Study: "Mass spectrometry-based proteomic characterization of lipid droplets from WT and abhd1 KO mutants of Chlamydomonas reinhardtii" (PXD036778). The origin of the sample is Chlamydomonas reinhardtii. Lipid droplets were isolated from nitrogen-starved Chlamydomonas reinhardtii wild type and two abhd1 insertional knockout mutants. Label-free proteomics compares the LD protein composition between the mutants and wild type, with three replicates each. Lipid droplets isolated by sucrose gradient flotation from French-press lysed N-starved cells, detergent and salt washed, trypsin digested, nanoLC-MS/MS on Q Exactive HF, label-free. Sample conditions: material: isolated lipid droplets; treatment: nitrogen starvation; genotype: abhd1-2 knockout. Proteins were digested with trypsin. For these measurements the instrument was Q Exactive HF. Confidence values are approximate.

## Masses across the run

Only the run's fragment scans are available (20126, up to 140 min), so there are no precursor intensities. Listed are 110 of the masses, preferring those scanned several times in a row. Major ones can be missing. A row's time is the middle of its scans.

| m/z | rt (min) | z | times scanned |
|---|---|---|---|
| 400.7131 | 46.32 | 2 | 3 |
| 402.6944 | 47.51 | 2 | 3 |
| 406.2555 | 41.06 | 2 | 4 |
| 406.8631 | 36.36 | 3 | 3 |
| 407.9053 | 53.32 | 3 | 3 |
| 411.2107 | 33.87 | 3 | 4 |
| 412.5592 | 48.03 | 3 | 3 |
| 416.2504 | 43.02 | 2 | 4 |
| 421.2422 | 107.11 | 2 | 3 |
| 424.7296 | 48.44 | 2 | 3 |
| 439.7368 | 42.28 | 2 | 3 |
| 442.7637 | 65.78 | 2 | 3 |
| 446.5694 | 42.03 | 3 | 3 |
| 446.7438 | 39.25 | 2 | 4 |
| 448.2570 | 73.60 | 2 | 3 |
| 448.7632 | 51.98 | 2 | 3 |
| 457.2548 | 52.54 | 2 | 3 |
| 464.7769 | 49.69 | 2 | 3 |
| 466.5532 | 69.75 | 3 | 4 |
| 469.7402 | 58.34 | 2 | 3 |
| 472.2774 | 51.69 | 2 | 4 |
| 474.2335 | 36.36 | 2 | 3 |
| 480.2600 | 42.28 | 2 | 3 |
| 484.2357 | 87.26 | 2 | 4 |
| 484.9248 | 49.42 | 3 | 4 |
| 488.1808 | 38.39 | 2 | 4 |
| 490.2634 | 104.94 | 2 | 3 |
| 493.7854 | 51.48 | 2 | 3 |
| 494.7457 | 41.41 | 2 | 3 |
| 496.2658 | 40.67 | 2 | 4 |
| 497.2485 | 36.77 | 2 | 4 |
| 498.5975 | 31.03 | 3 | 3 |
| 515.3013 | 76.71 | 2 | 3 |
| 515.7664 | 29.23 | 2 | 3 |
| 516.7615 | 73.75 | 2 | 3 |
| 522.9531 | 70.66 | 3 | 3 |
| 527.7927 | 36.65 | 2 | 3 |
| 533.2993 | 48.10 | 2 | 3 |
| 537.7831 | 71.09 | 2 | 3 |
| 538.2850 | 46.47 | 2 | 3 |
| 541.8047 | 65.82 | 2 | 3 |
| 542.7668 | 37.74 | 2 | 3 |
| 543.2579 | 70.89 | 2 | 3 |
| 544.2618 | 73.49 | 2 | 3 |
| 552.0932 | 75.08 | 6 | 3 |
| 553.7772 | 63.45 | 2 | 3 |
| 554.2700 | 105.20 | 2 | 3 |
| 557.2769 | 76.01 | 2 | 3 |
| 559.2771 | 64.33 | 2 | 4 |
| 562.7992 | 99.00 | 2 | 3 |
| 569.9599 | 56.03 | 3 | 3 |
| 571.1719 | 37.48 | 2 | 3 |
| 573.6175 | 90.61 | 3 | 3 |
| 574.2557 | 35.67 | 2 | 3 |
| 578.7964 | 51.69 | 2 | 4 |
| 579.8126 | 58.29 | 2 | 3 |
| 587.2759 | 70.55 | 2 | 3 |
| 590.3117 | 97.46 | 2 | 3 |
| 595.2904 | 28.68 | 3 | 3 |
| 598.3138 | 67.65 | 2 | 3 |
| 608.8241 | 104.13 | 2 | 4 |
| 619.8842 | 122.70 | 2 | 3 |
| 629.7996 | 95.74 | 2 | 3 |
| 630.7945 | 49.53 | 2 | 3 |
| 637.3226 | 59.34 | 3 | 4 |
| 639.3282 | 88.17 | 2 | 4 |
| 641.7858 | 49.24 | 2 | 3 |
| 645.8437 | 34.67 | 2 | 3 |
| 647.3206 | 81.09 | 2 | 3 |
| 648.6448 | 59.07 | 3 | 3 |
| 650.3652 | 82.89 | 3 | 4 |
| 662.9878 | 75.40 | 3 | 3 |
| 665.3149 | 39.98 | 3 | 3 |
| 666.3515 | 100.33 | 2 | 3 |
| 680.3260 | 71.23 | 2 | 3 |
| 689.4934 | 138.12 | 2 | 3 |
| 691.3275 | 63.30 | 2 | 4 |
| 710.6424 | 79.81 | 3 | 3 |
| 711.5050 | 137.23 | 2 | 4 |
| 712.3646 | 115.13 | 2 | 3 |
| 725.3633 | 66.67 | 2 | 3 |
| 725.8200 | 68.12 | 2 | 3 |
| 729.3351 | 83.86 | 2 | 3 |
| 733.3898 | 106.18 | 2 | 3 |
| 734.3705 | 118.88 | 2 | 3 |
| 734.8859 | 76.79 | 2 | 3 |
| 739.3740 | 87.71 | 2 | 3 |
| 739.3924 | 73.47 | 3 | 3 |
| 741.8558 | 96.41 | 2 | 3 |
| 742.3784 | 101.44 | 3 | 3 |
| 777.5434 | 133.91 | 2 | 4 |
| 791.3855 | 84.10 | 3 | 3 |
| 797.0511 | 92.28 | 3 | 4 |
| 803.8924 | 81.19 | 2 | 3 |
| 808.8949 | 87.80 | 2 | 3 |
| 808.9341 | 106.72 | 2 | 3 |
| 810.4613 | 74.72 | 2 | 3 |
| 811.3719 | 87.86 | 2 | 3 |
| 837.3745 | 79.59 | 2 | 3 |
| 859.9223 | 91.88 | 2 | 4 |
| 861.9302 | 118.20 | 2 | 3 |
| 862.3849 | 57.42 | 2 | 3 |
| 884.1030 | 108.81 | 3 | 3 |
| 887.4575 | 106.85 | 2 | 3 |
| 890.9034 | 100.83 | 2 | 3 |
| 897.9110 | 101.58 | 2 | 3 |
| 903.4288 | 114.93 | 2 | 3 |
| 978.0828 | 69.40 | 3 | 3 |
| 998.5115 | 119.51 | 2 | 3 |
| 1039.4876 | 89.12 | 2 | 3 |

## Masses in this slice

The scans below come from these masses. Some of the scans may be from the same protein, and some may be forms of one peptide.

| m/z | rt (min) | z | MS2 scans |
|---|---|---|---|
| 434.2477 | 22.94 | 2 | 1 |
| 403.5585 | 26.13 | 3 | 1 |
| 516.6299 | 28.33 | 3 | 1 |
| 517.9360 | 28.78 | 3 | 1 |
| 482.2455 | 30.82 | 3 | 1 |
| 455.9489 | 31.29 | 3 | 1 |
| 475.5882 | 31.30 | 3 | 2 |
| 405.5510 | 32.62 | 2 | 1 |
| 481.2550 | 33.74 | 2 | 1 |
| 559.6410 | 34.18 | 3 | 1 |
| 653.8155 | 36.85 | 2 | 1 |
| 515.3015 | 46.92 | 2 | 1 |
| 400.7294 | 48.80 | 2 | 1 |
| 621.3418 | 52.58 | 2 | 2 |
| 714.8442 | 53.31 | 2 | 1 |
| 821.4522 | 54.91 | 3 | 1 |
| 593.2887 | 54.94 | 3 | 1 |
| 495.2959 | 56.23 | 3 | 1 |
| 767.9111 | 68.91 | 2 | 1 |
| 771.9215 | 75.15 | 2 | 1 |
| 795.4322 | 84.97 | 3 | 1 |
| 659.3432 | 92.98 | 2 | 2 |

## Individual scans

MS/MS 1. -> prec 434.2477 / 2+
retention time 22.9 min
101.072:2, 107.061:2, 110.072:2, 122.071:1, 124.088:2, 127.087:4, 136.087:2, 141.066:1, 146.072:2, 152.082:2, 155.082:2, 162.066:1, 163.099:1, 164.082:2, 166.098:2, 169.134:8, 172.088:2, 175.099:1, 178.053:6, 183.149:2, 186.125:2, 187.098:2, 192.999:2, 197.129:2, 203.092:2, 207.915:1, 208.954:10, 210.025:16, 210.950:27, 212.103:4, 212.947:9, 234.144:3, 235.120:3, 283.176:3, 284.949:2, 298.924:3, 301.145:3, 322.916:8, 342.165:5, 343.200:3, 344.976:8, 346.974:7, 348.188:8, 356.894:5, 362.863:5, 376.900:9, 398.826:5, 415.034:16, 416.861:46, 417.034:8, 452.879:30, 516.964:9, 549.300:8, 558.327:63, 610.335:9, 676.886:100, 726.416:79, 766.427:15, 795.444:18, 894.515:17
Assigned peaks: none made
Proposed peptides: unidentified

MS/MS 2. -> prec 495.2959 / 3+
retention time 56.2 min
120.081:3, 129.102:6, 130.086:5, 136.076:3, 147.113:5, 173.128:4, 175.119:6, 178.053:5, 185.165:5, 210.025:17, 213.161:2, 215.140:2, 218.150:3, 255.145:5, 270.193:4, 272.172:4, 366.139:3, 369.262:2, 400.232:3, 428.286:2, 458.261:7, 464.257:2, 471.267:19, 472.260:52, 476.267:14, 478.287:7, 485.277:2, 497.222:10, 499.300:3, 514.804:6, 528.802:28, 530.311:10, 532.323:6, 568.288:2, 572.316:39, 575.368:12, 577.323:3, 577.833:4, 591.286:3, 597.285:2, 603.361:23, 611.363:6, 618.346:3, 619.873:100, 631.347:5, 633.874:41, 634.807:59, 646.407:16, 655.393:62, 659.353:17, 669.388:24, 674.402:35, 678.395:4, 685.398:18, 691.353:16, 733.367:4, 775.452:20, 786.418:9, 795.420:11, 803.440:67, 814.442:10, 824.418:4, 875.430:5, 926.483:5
Assigned peaks:
129.102,y1-H2O
130.086,y1-NH3
136.076,Imm-Y
147.113,y1
175.119,b3-H2O^2+
218.150,y2
270.193,b2
428.286,y4
472.260,b7^2+
528.802,b8^2+
530.311,b4
577.323,b9^2+
633.874,b10^2+
655.393,y11-H2O^2+
659.353,b5
669.388,b11^2+
926.483,b7-NH3
Proposed peptides:
#1 RLPYEQRIPLAK (high, 99%)
From: Uridine 5'-monophosphate synthase (CHLRE_01g048950v5, A0A2K3E7W9)

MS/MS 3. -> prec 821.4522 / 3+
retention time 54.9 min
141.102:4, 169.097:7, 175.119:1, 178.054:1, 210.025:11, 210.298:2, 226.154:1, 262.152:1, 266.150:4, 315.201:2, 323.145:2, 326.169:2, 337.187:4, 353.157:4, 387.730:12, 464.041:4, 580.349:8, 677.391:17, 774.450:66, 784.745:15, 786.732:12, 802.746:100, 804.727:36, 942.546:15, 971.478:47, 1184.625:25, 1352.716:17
Assigned peaks:
141.102,a2
169.097,b2
226.154,int. PK
266.150,b3
315.201,y3
326.169,int. PVE
337.187,b4
387.730,y8^2+
580.349,y6
677.391,y7
774.450,y8
942.546,y10
1184.625,b12
1352.716,b14
Proposed peptides:
#1 PAPAPVEEPKPAPAPAPAPPPPAPAK (fairly high, 90%)
From: Uncharacterized protein (CHLRE_12g556250v5, A8IYS5)

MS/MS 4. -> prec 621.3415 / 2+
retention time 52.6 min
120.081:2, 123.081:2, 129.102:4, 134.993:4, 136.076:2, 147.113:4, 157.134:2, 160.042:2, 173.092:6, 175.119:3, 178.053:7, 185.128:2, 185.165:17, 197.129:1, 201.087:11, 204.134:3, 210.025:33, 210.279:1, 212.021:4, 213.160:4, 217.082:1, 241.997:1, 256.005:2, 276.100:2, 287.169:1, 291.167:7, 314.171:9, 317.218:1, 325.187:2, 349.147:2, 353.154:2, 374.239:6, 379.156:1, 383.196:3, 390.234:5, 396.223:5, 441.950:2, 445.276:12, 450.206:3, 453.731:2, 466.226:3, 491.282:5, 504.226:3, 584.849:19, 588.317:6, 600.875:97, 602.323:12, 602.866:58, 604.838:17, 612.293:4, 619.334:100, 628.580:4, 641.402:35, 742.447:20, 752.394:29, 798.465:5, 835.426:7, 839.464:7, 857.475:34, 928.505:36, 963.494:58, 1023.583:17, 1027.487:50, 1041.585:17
Assigned peaks:
129.102,y1-H2O
147.113,y1
173.092,a2
201.087,b2
314.171,b3
317.218,y3
325.187,int. PVAG
374.239,y4
396.223,int. PVAGA
445.276,y5
641.402,y7
742.447,y8
839.464,y9-H2O
857.475,y9
928.505,y10
1023.583,y11-H2O
1041.585,y11
Proposed peptides:
#1 AELADTPVAGAVK (high, 99%)
From: Reticulon-like protein (CHLRE_16g689087v5, A8JAH1)
Probably mixed in: VIGAM[Oxidation]FNTVSGK (2+), giving y2 204.134, b2 213.160, y3 291.167, y4 390.234, y5 491.282, y7 752.394, y10 1027.487

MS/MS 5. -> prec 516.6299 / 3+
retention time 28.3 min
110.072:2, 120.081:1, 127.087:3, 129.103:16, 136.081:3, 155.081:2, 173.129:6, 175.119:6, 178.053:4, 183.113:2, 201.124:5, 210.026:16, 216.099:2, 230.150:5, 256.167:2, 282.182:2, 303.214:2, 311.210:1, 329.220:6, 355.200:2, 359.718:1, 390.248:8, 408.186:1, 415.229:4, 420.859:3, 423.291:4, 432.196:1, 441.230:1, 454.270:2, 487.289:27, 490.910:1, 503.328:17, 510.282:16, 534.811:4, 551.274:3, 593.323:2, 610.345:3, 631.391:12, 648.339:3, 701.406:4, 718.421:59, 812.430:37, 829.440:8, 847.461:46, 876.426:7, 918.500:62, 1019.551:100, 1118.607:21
Assigned peaks:
173.129,int. VT-CO
175.119,y1
183.113,int. VT-H2O
201.124,int. VT
216.099,int. SQ
230.150,b2
256.167,b5-H2O^2+
303.214,y2
311.210,b3-H2O
329.220,b3
359.718,y6^2+
390.248,y3
415.229,y7-H2O^2+
503.328,y4
510.282,y9^2+
610.345,y11^2+
631.391,y5
701.406,b7
718.421,y6
829.440,y7-H2O
847.461,y7
918.500,y8
1019.551,y9
1118.607,y10
Proposed peptides:
#1 TKVTVTAESQLSKR (high, 98%)
From: Large ribosomal subunit protein eL22 (CHLRE_07g357850v5, A8JI94)

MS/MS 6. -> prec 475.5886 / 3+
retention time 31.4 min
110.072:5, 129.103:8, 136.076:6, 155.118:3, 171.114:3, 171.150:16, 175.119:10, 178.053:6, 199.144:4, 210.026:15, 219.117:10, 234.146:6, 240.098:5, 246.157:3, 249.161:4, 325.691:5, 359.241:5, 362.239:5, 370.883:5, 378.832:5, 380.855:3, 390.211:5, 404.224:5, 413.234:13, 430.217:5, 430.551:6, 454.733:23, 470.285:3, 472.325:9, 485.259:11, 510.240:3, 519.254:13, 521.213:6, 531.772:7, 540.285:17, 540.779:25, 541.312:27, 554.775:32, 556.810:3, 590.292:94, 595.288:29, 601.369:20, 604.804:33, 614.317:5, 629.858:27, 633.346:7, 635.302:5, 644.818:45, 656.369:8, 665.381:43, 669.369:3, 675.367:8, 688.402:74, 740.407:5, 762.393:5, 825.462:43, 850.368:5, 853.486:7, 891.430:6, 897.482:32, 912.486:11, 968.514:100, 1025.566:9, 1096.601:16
Assigned peaks:
110.072,Imm-H
171.150,a2
175.119,y1
199.144,b2
246.157,y2
359.241,y3
404.224,y7-H2O^2+
413.234,y7^2+
472.325,y4
485.259,y9^2+
540.285,y10-H2O^2+
540.779,y10-NH3^2+
601.369,y5
604.804,y11-H2O^2+
688.402,y6
825.462,y7
912.486,y8
Proposed peptides:
#1 VVEQGSHSELLAR (high, 99%)
From: ATP-binding cassette half-transporter cadmium sensitive 1 (Cds1, Q6VTH1)

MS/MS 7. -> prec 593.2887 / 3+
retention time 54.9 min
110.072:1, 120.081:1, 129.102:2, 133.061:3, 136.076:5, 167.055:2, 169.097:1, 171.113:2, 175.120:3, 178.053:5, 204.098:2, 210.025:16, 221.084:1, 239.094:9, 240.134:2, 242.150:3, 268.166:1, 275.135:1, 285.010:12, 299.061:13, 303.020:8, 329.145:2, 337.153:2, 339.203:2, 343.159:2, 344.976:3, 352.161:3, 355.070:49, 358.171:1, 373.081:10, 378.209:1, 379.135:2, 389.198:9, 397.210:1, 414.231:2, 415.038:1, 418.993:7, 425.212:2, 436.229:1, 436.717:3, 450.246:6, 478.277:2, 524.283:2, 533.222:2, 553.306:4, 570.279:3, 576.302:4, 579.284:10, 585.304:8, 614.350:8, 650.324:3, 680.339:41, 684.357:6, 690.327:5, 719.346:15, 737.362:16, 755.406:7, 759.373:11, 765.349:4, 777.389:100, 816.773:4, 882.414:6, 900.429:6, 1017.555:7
Assigned peaks:
110.072,Imm-H
120.081,Imm-F
136.076,Imm-Y
175.120,y1
242.150,b2
352.161,int. VHD
389.198,y6^2+
450.246,y3
478.277,b4
579.284,y4
650.324,b6
680.339,y5
719.346,b7-H2O
737.362,b7
759.373,y6-H2O
777.389,y6
882.414,b8-H2O
900.429,b8
Proposed peptides:
#1 LQVHDGSYTPTEQFR (high, 99%)
From: Uncharacterized protein (CHLRE_12g556250v5, A8IYS5)

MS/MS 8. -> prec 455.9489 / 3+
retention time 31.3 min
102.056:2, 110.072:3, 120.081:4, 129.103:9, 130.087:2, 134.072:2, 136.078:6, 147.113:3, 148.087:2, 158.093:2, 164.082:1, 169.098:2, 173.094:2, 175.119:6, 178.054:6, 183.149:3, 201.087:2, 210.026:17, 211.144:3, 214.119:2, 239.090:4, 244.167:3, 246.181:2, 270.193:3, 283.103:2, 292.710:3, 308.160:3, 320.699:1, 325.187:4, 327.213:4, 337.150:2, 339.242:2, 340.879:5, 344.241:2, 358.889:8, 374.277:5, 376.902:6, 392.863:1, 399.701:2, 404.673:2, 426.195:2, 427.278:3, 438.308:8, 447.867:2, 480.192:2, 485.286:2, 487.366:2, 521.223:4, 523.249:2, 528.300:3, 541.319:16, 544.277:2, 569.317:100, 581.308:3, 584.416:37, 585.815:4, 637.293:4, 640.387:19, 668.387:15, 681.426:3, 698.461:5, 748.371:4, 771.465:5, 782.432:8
Assigned peaks:
129.103,y1-H2O
130.087,y1-NH3
147.113,y1
183.149,int. PI-CO
211.144,int. PI
214.119,int. NV
246.181,y2
270.193,b2
292.710,y5^2+
325.187,int. NPI
327.213,b3
339.242,int. PIK
374.277,y3
438.308,int. PIKV
487.366,y4
541.319,a5
569.317,b5
584.416,y5
640.387,a6
668.387,b6
681.426,y6-NH3
698.461,y6
782.432,b7
Proposed peptides:
#1 RIGQNVNPIKVK (high, 99%)
From: Photosystem I reaction center subunit II, chloroplastic (psaD, Q39615)

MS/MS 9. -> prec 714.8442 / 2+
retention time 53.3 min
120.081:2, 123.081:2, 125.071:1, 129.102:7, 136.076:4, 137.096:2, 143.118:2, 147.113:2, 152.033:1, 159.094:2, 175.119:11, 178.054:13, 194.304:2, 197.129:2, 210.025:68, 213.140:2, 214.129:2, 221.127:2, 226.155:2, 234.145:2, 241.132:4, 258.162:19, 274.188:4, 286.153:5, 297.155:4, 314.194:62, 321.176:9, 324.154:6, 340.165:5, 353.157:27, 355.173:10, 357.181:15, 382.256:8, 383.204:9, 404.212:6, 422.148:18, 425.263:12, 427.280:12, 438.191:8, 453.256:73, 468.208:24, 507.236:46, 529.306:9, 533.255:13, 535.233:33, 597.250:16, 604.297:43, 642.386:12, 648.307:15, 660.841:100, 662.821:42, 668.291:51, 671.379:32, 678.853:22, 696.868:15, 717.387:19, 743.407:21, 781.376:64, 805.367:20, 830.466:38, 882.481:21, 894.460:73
Assigned peaks:
129.102,y1-H2O
147.113,y1
214.129,b2
234.145,y2
321.176,y3
404.212,y4-CH4SO
422.148,b4
468.208,y4
507.236,a5
533.255,y5-CH4SO
535.233,b5
597.250,y5
604.297,y6-CH4SO
648.307,b6
668.291,y6
781.376,y7
830.466,y8-CH4SO
894.460,y8
Proposed peptides:
#1 GRGC[Trioxidation]LLLAEM[Oxidation]SSK (fairly high, 85%)
#2 other (very low, 15%)
From: Uridine 5'-monophosphate synthase (CHLRE_01g048950v5, A0A2K3E7W9)

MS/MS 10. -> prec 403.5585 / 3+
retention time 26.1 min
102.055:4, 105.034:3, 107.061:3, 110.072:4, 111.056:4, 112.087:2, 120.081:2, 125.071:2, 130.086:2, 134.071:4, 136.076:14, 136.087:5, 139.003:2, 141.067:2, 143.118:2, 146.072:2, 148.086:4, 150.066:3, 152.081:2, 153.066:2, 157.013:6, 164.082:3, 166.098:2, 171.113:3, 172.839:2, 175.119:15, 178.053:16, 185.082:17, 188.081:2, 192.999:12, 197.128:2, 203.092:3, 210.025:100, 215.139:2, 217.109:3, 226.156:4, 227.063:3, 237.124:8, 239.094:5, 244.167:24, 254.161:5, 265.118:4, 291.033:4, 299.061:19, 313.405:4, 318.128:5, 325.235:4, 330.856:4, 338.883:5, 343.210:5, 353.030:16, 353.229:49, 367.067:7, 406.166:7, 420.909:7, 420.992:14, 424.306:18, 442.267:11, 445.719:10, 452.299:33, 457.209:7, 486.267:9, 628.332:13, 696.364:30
Assigned peaks:
102.055,Imm-E
112.087,Imm-R-NH3
130.086,y1-NH3
226.156,y2-H2O
244.167,y2
254.161,b2
325.235,a3
353.229,b3
424.306,a4
442.267,y4
452.299,b4
628.332,y6
696.364,b6
Proposed peptides:
#1 RPVVEDAPTPK (high, 99%)
From: YdbS-like PH domain-containing protein (CHLRE_08g358540v5, A0A2K3DG80)

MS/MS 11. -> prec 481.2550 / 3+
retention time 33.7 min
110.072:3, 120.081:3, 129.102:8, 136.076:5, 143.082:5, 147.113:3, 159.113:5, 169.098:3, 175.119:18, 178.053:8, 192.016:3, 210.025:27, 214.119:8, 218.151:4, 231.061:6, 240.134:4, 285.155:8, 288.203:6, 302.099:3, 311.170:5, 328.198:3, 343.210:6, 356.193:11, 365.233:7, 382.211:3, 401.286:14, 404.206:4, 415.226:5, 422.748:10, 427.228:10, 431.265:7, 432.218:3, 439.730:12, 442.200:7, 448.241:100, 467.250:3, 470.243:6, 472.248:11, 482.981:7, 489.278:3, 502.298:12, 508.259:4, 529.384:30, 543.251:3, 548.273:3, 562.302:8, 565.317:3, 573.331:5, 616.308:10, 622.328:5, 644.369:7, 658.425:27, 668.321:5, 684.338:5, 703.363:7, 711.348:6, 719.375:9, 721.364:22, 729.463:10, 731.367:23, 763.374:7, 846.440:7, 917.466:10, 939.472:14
Assigned peaks:
129.102,y1-H2O
143.082,b2
147.113,y1
214.119,b3
218.151,y2
285.155,b4
328.198,a5
356.193,b5
427.228,b6
431.265,y5
502.298,y6
573.331,y7
644.369,y8
917.466,y11
Proposed peptides:
#1 AAAAAAPGSEAAAAAAAK as its M+1 isotope (fairly high, 90%)
From: Mitochondrial proton/calcium exchanger protein (CHLRE_15g639150v5, A0A2K3CWS2)

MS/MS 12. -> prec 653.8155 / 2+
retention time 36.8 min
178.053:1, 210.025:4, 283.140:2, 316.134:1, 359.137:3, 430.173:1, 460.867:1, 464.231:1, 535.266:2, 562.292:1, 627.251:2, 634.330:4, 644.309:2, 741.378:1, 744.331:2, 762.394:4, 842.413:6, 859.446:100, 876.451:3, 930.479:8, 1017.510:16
Assigned peaks:
359.137,b4-H2O
430.173,b5-H2O
464.231,y4
535.266,y5
634.330,y6
762.394,y8
842.413,y9-NH3
859.446,y9
930.479,y10
1017.510,y11
Proposed peptides:
#1 AAM[Oxidation]SAPGAVAGMTR (high, 99%)
From: YdbS-like PH domain-containing protein (CHLRE_01g025350v5, A0A2K3E6F2)

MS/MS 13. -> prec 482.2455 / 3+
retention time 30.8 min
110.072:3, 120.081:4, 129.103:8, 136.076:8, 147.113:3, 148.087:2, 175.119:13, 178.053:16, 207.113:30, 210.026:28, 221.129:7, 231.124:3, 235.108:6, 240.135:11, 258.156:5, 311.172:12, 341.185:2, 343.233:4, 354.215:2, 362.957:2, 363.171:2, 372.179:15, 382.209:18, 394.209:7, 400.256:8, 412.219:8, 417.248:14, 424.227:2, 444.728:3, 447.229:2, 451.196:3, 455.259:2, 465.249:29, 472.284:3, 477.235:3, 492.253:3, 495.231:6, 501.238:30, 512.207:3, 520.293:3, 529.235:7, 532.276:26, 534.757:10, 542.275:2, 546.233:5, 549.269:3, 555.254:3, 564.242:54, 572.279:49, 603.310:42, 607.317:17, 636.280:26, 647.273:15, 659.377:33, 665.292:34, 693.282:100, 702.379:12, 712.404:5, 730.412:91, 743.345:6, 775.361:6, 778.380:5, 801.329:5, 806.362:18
Assigned peaks:
110.072,Imm-H
120.081,Imm-F
175.119,y1
221.129,a2
363.171,b6-H2O^2+
372.179,b6^2+
417.248,y3
532.276,y4
534.757,y9^2+
603.310,y5
702.379,y6
743.345,b6
Proposed peptides:
#1 TFKHNDVADLER (high, 99%)
From: serine C-palmitoyltransferase (CHLRE_03g146507v5, A0A2K3DVF9)
Probably mixed in: SFAGTTGPVK (2+), giving y1 147.113, b2 235.108, y3 343.233, y4 400.256, y7 659.377, y8 730.412

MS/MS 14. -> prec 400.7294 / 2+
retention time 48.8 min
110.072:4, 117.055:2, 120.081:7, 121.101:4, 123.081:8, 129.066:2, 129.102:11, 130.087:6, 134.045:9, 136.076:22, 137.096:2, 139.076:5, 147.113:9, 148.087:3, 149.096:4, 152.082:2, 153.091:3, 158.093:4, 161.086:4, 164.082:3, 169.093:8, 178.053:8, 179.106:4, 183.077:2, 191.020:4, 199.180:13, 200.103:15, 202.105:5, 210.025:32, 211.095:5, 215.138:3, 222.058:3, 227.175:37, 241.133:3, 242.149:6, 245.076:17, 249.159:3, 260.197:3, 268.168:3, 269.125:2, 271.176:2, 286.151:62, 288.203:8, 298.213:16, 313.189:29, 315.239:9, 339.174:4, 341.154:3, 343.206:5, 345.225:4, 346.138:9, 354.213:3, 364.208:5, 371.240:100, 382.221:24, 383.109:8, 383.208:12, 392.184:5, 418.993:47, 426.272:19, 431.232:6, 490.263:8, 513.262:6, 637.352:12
Assigned peaks:
134.045,y1
199.180,a2
227.175,b2
245.076,y2-NH3
298.213,b3
426.272,b4
Proposed peptides:
#1 IIAQIQD (medium, 80%)
#2 other (very low, 20%)
From: YdbS-like PH domain-containing protein (CHLRE_01g025350v5, A0A2K3E6F2), if the peptide is right

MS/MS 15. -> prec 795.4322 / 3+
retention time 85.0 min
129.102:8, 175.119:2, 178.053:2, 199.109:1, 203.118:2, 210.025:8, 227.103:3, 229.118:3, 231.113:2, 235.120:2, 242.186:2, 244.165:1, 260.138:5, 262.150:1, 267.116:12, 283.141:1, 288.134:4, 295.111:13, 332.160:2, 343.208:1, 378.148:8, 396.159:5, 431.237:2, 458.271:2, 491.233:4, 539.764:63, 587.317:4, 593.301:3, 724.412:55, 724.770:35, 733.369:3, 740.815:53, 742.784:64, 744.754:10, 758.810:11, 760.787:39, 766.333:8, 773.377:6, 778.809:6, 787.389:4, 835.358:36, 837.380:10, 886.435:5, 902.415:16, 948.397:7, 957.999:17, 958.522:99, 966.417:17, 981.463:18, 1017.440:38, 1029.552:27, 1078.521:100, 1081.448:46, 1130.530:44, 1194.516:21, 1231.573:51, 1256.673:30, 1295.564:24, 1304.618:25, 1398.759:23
Assigned peaks:
175.119,y1
229.118,b2
283.141,int. NPA
343.208,y3
431.237,y8^2+
724.412,y7
957.999,y21^2+
958.522,y9
1029.552,y10
1256.673,b14
1398.759,y15
Proposed peptides:
#1 LDLKPGAGSFAAGAVAPHPGINPAR (fairly high, 90%)
From: Ubiquinol oxidase (AOX1, O65000)

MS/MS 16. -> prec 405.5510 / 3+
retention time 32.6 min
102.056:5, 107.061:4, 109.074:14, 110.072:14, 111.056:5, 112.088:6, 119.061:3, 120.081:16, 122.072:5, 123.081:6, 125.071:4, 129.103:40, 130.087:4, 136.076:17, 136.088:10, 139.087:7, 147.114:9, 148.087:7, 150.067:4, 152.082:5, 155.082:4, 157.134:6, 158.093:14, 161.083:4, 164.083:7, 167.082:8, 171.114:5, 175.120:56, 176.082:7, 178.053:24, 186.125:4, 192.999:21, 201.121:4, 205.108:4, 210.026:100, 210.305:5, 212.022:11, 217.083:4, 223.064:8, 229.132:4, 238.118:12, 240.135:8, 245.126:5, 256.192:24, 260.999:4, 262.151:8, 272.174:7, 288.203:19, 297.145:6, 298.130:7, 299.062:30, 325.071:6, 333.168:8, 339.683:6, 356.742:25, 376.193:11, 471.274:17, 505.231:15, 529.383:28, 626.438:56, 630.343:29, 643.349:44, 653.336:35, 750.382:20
Assigned peaks: none made
Proposed peptides: not identified

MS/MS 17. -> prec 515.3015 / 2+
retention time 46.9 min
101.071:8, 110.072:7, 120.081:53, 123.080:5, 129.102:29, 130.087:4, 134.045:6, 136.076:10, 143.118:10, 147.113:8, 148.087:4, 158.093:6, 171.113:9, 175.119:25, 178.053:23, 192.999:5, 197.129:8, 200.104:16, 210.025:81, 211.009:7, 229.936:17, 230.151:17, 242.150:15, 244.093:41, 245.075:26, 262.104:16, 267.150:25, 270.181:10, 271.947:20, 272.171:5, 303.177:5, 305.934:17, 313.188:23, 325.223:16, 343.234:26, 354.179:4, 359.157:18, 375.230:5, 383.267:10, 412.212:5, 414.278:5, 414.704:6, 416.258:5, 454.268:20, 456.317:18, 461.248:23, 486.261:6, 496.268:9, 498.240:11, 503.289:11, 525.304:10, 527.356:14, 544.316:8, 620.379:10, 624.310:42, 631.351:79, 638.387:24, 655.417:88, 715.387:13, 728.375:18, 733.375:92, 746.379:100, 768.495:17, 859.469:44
Assigned peaks:
101.071,Imm-Q
134.045,y1
230.151,b2
244.093,y2-H2O
245.075,y2-NH3
262.104,y2
313.188,int. IAQ
325.223,b3-H2O
343.234,b3
456.317,b4
527.356,b5
638.387,b6-NH3
655.417,b6
768.495,b7
Proposed peptides:
#1 TKIIAQIQD (high, 99%)
From: YdbS-like PH domain-containing protein (CHLRE_01g025350v5, A0A2K3E6F2)

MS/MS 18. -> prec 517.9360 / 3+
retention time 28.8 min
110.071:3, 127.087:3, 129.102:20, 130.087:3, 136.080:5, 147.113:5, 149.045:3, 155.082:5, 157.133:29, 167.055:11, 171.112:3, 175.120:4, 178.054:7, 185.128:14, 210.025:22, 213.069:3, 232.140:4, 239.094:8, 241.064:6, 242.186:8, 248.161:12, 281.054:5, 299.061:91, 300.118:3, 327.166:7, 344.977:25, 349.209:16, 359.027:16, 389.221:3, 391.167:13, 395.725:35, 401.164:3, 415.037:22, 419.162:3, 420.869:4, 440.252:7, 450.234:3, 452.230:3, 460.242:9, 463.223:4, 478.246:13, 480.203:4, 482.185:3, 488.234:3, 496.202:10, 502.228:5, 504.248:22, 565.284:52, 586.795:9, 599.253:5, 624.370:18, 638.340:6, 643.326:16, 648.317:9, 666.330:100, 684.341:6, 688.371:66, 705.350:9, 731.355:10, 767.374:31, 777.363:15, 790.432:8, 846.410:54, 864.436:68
Assigned peaks:
129.102,y1-H2O
130.087,y1-NH3
147.113,y1
157.133,a2
185.128,b2
242.186,int. LK
248.161,y2
349.209,y3
389.221,int. LKM[Oxidation]
391.167,int. KM[Oxidation]D
460.242,y4-H2O
478.246,y4
504.248,int. LKM[Oxidation]D
565.284,y5
624.370,b6-CH4SO
648.317,y6-H2O
666.330,y6
684.341,y12^2+
688.371,b6
767.374,y7
864.436,y8
Proposed peptides:
#1 ALLKM[Oxidation]DPTTSETTK (high, 99%)
From: F-ATPase gamma subunit (CHLRE_15g635850v5, A0A2K3CWG2)

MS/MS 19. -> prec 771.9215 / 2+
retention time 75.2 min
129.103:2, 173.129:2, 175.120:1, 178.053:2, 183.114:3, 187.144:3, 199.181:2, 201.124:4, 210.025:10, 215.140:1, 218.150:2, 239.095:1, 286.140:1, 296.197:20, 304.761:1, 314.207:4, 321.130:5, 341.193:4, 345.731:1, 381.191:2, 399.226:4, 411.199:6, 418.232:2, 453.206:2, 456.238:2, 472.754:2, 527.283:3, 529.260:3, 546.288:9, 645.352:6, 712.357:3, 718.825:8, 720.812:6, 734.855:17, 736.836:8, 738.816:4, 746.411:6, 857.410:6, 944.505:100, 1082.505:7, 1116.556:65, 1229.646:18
Assigned peaks:
129.103,y1-H2O
173.129,a2
183.114,b2-H2O
187.144,int. TL-CO
201.124,b2
215.140,int. TL
218.150,y2
286.140,int. LGD
296.197,b3-H2O
314.207,b3
399.226,int. LLGD
418.232,y4
472.754,y9^2+
527.283,int. PTTVQ
529.260,y5-NH3
546.288,y5
645.352,y6
746.411,y7
944.505,y9
1116.556,y11
1229.646,y12
Proposed peptides:
#1 VTLLGDPTTVQAEAK (high, 99%)
From: Phosphate acetyltransferase (CHLRE_17g699000v5, A0A2K3CNT9)

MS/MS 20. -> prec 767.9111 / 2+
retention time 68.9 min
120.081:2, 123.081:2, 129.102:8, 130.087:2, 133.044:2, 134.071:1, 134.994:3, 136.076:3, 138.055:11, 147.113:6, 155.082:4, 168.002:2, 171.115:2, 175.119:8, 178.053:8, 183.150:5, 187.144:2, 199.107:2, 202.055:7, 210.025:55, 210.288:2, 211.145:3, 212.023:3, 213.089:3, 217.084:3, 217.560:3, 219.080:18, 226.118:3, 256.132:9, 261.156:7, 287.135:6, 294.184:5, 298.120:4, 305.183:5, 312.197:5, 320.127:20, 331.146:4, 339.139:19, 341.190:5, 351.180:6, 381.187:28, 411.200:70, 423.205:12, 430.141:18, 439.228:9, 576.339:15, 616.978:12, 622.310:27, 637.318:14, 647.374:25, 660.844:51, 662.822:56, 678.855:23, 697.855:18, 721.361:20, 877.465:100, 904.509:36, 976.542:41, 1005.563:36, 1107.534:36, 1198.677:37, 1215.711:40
Assigned peaks:
129.102,y1-H2O
130.087,y1-NH3
147.113,y1
155.082,b2-CH4SO
219.080,b2
256.132,b3-CH4SO
261.156,y2
320.127,b3
576.339,y5
647.374,y6
904.509,y9
1005.563,y10
1198.677,y12-NH3
1215.711,y12
Proposed peptides:
#1 AM[Oxidation]TPLTGTVATTLNK (high, 99%)
From: Reticulon-like protein (CHLRE_16g689087v5, A8JAH1)

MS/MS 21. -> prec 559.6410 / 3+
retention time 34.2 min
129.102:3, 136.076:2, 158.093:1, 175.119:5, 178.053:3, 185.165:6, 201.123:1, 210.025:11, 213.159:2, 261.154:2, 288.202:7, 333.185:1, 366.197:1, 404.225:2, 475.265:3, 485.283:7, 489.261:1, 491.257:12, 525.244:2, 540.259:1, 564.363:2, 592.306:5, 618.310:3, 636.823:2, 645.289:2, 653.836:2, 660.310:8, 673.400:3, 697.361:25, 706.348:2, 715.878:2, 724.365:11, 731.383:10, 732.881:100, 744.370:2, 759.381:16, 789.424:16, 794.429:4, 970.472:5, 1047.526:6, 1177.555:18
Assigned peaks:
136.076,Imm-Y
158.093,y1-NH3
175.119,y1
185.165,a2
213.159,b2
288.202,y2
475.265,y7^2+
491.257,b9-NH3^2+
697.361,y11^2+
724.365,y12-NH3^2+
732.881,y12^2+
789.424,y13^2+
1047.526,y8-NH3
Proposed peptides:
#1 VIASNKDRNVYELR (high, 99%)
From: Large ribosomal subunit protein eL22 (CHLRE_07g357850v5, A8JI94)

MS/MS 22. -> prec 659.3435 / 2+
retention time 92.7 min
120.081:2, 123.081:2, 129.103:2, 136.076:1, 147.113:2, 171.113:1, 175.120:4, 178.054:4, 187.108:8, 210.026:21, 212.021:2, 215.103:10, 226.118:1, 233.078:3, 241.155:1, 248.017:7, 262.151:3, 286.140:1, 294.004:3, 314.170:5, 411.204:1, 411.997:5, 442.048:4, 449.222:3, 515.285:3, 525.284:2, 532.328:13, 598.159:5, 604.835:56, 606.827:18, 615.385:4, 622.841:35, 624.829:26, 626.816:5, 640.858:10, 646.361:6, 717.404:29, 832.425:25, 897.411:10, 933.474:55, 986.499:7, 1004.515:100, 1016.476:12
Assigned peaks:
120.081,Imm-F
171.113,int. VA
175.120,y1
187.108,a2
215.103,b2
314.170,b3
532.328,y4
646.361,y5
717.404,y6
832.425,y7
933.474,y8
986.499,y9-H2O
1004.515,y9
Proposed peptides:
#1 DVVATDANPFLR (high, 99%)
From: mitochondrial processing peptidase (CHLRE_12g523850v5, A8J5P7)

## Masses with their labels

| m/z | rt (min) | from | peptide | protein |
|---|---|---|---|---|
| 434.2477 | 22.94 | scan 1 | unlabelled | - |
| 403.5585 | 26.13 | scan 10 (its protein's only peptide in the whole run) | RPVVEDAPTPK | YdbS-like PH domain-containing protein (A0A2K3DG80) (rests on one peptide) |
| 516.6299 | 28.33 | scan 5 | TKVTVTAESQLSKR | Large ribosomal subunit protein eL22 (A8JI94) |
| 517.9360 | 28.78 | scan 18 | ALLKM[Oxidation]DPTTSETTK | F-ATPase gamma subunit (A0A2K3CWG2) |
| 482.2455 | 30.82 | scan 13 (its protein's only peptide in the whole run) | TFKHNDVADLER | serine C-palmitoyltransferase (A0A2K3DVF9) (rests on one peptide) |
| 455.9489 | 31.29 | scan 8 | RIGQNVNPIKVK | psaD |
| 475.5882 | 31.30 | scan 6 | VVEQGSHSELLAR | Cds1 |
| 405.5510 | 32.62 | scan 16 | unlabelled | - |
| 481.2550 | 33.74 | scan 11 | AAAAAAPGSEAAAAAAAK as its M+1 isotope | Mitochondrial proton/calcium exchanger protein (A0A2K3CWS2) |
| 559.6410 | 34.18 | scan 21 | VIASNKDRNVYELR | Large ribosomal subunit protein eL22 (A8JI94) |
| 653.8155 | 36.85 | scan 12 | AAM[Oxidation]SAPGAVAGMTR | YdbS-like PH domain-containing protein (A0A2K3E6F2) |
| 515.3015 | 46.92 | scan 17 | TKIIAQIQD | YdbS-like PH domain-containing protein (A0A2K3E6F2) |
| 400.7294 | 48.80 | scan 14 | IIAQIQD (uncertain) | YdbS-like PH domain-containing protein (A0A2K3E6F2), if the peptide is right |
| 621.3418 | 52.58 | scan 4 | AELADTPVAGAVK | Reticulon-like protein (A8JAH1) |
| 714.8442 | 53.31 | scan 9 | GRGC[Trioxidation]LLLAEM[Oxidation]SSK | Uridine 5'-monophosphate synthase (A0A2K3E7W9) |
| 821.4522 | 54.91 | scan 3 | PAPAPVEEPKPAPAPAPAPPPPAPAK | Uncharacterized protein (A8IYS5) |
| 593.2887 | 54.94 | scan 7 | LQVHDGSYTPTEQFR | Uncharacterized protein (A8IYS5) |
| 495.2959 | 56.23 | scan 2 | RLPYEQRIPLAK | Uridine 5'-monophosphate synthase (A0A2K3E7W9) |
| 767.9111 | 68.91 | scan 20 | AM[Oxidation]TPLTGTVATTLNK | Reticulon-like protein (A8JAH1) |
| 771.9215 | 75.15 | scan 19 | VTLLGDPTTVQAEAK | Phosphate acetyltransferase (A0A2K3CNT9) |
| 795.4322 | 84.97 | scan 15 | LDLKPGAGSFAAGAVAPHPGINPAR | AOX1 |
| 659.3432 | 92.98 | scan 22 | DVVATDANPFLR | mitochondrial processing peptidase (A8J5P7) |

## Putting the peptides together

- Scans 2 and 9: 2 peptides of Uridine 5'-monophosphate synthase (CHLRE_01g048950v5, A0A2K3E7W9). These scans cover residues 256-267 and 393-405 of its 514 residues.
- Scans 3 and 7: 2 peptides of Uncharacterized protein (CHLRE_12g556250v5, A8IYS5). These scans cover residues 138-152 and 451-476 of its 481 residues.
- Scans 4 and 20: 2 peptides of Reticulon-like protein (CHLRE_16g689087v5, A8JAH1). These scans cover residues 19-31 and 327-341 of its 353 residues.
- Scans 5 and 21: 2 peptides of Large ribosomal subunit protein eL22 (CHLRE_07g357850v5, A8JI94). These scans cover residues 67-80 and 101-114 of its 127 residues.
- Scans 12 and 17: 2 peptides of YdbS-like PH domain-containing protein (CHLRE_01g025350v5, A0A2K3E6F2). These scans cover residues 94-107 and 181-189 of its 189 residues. Scan 14 may belong here too.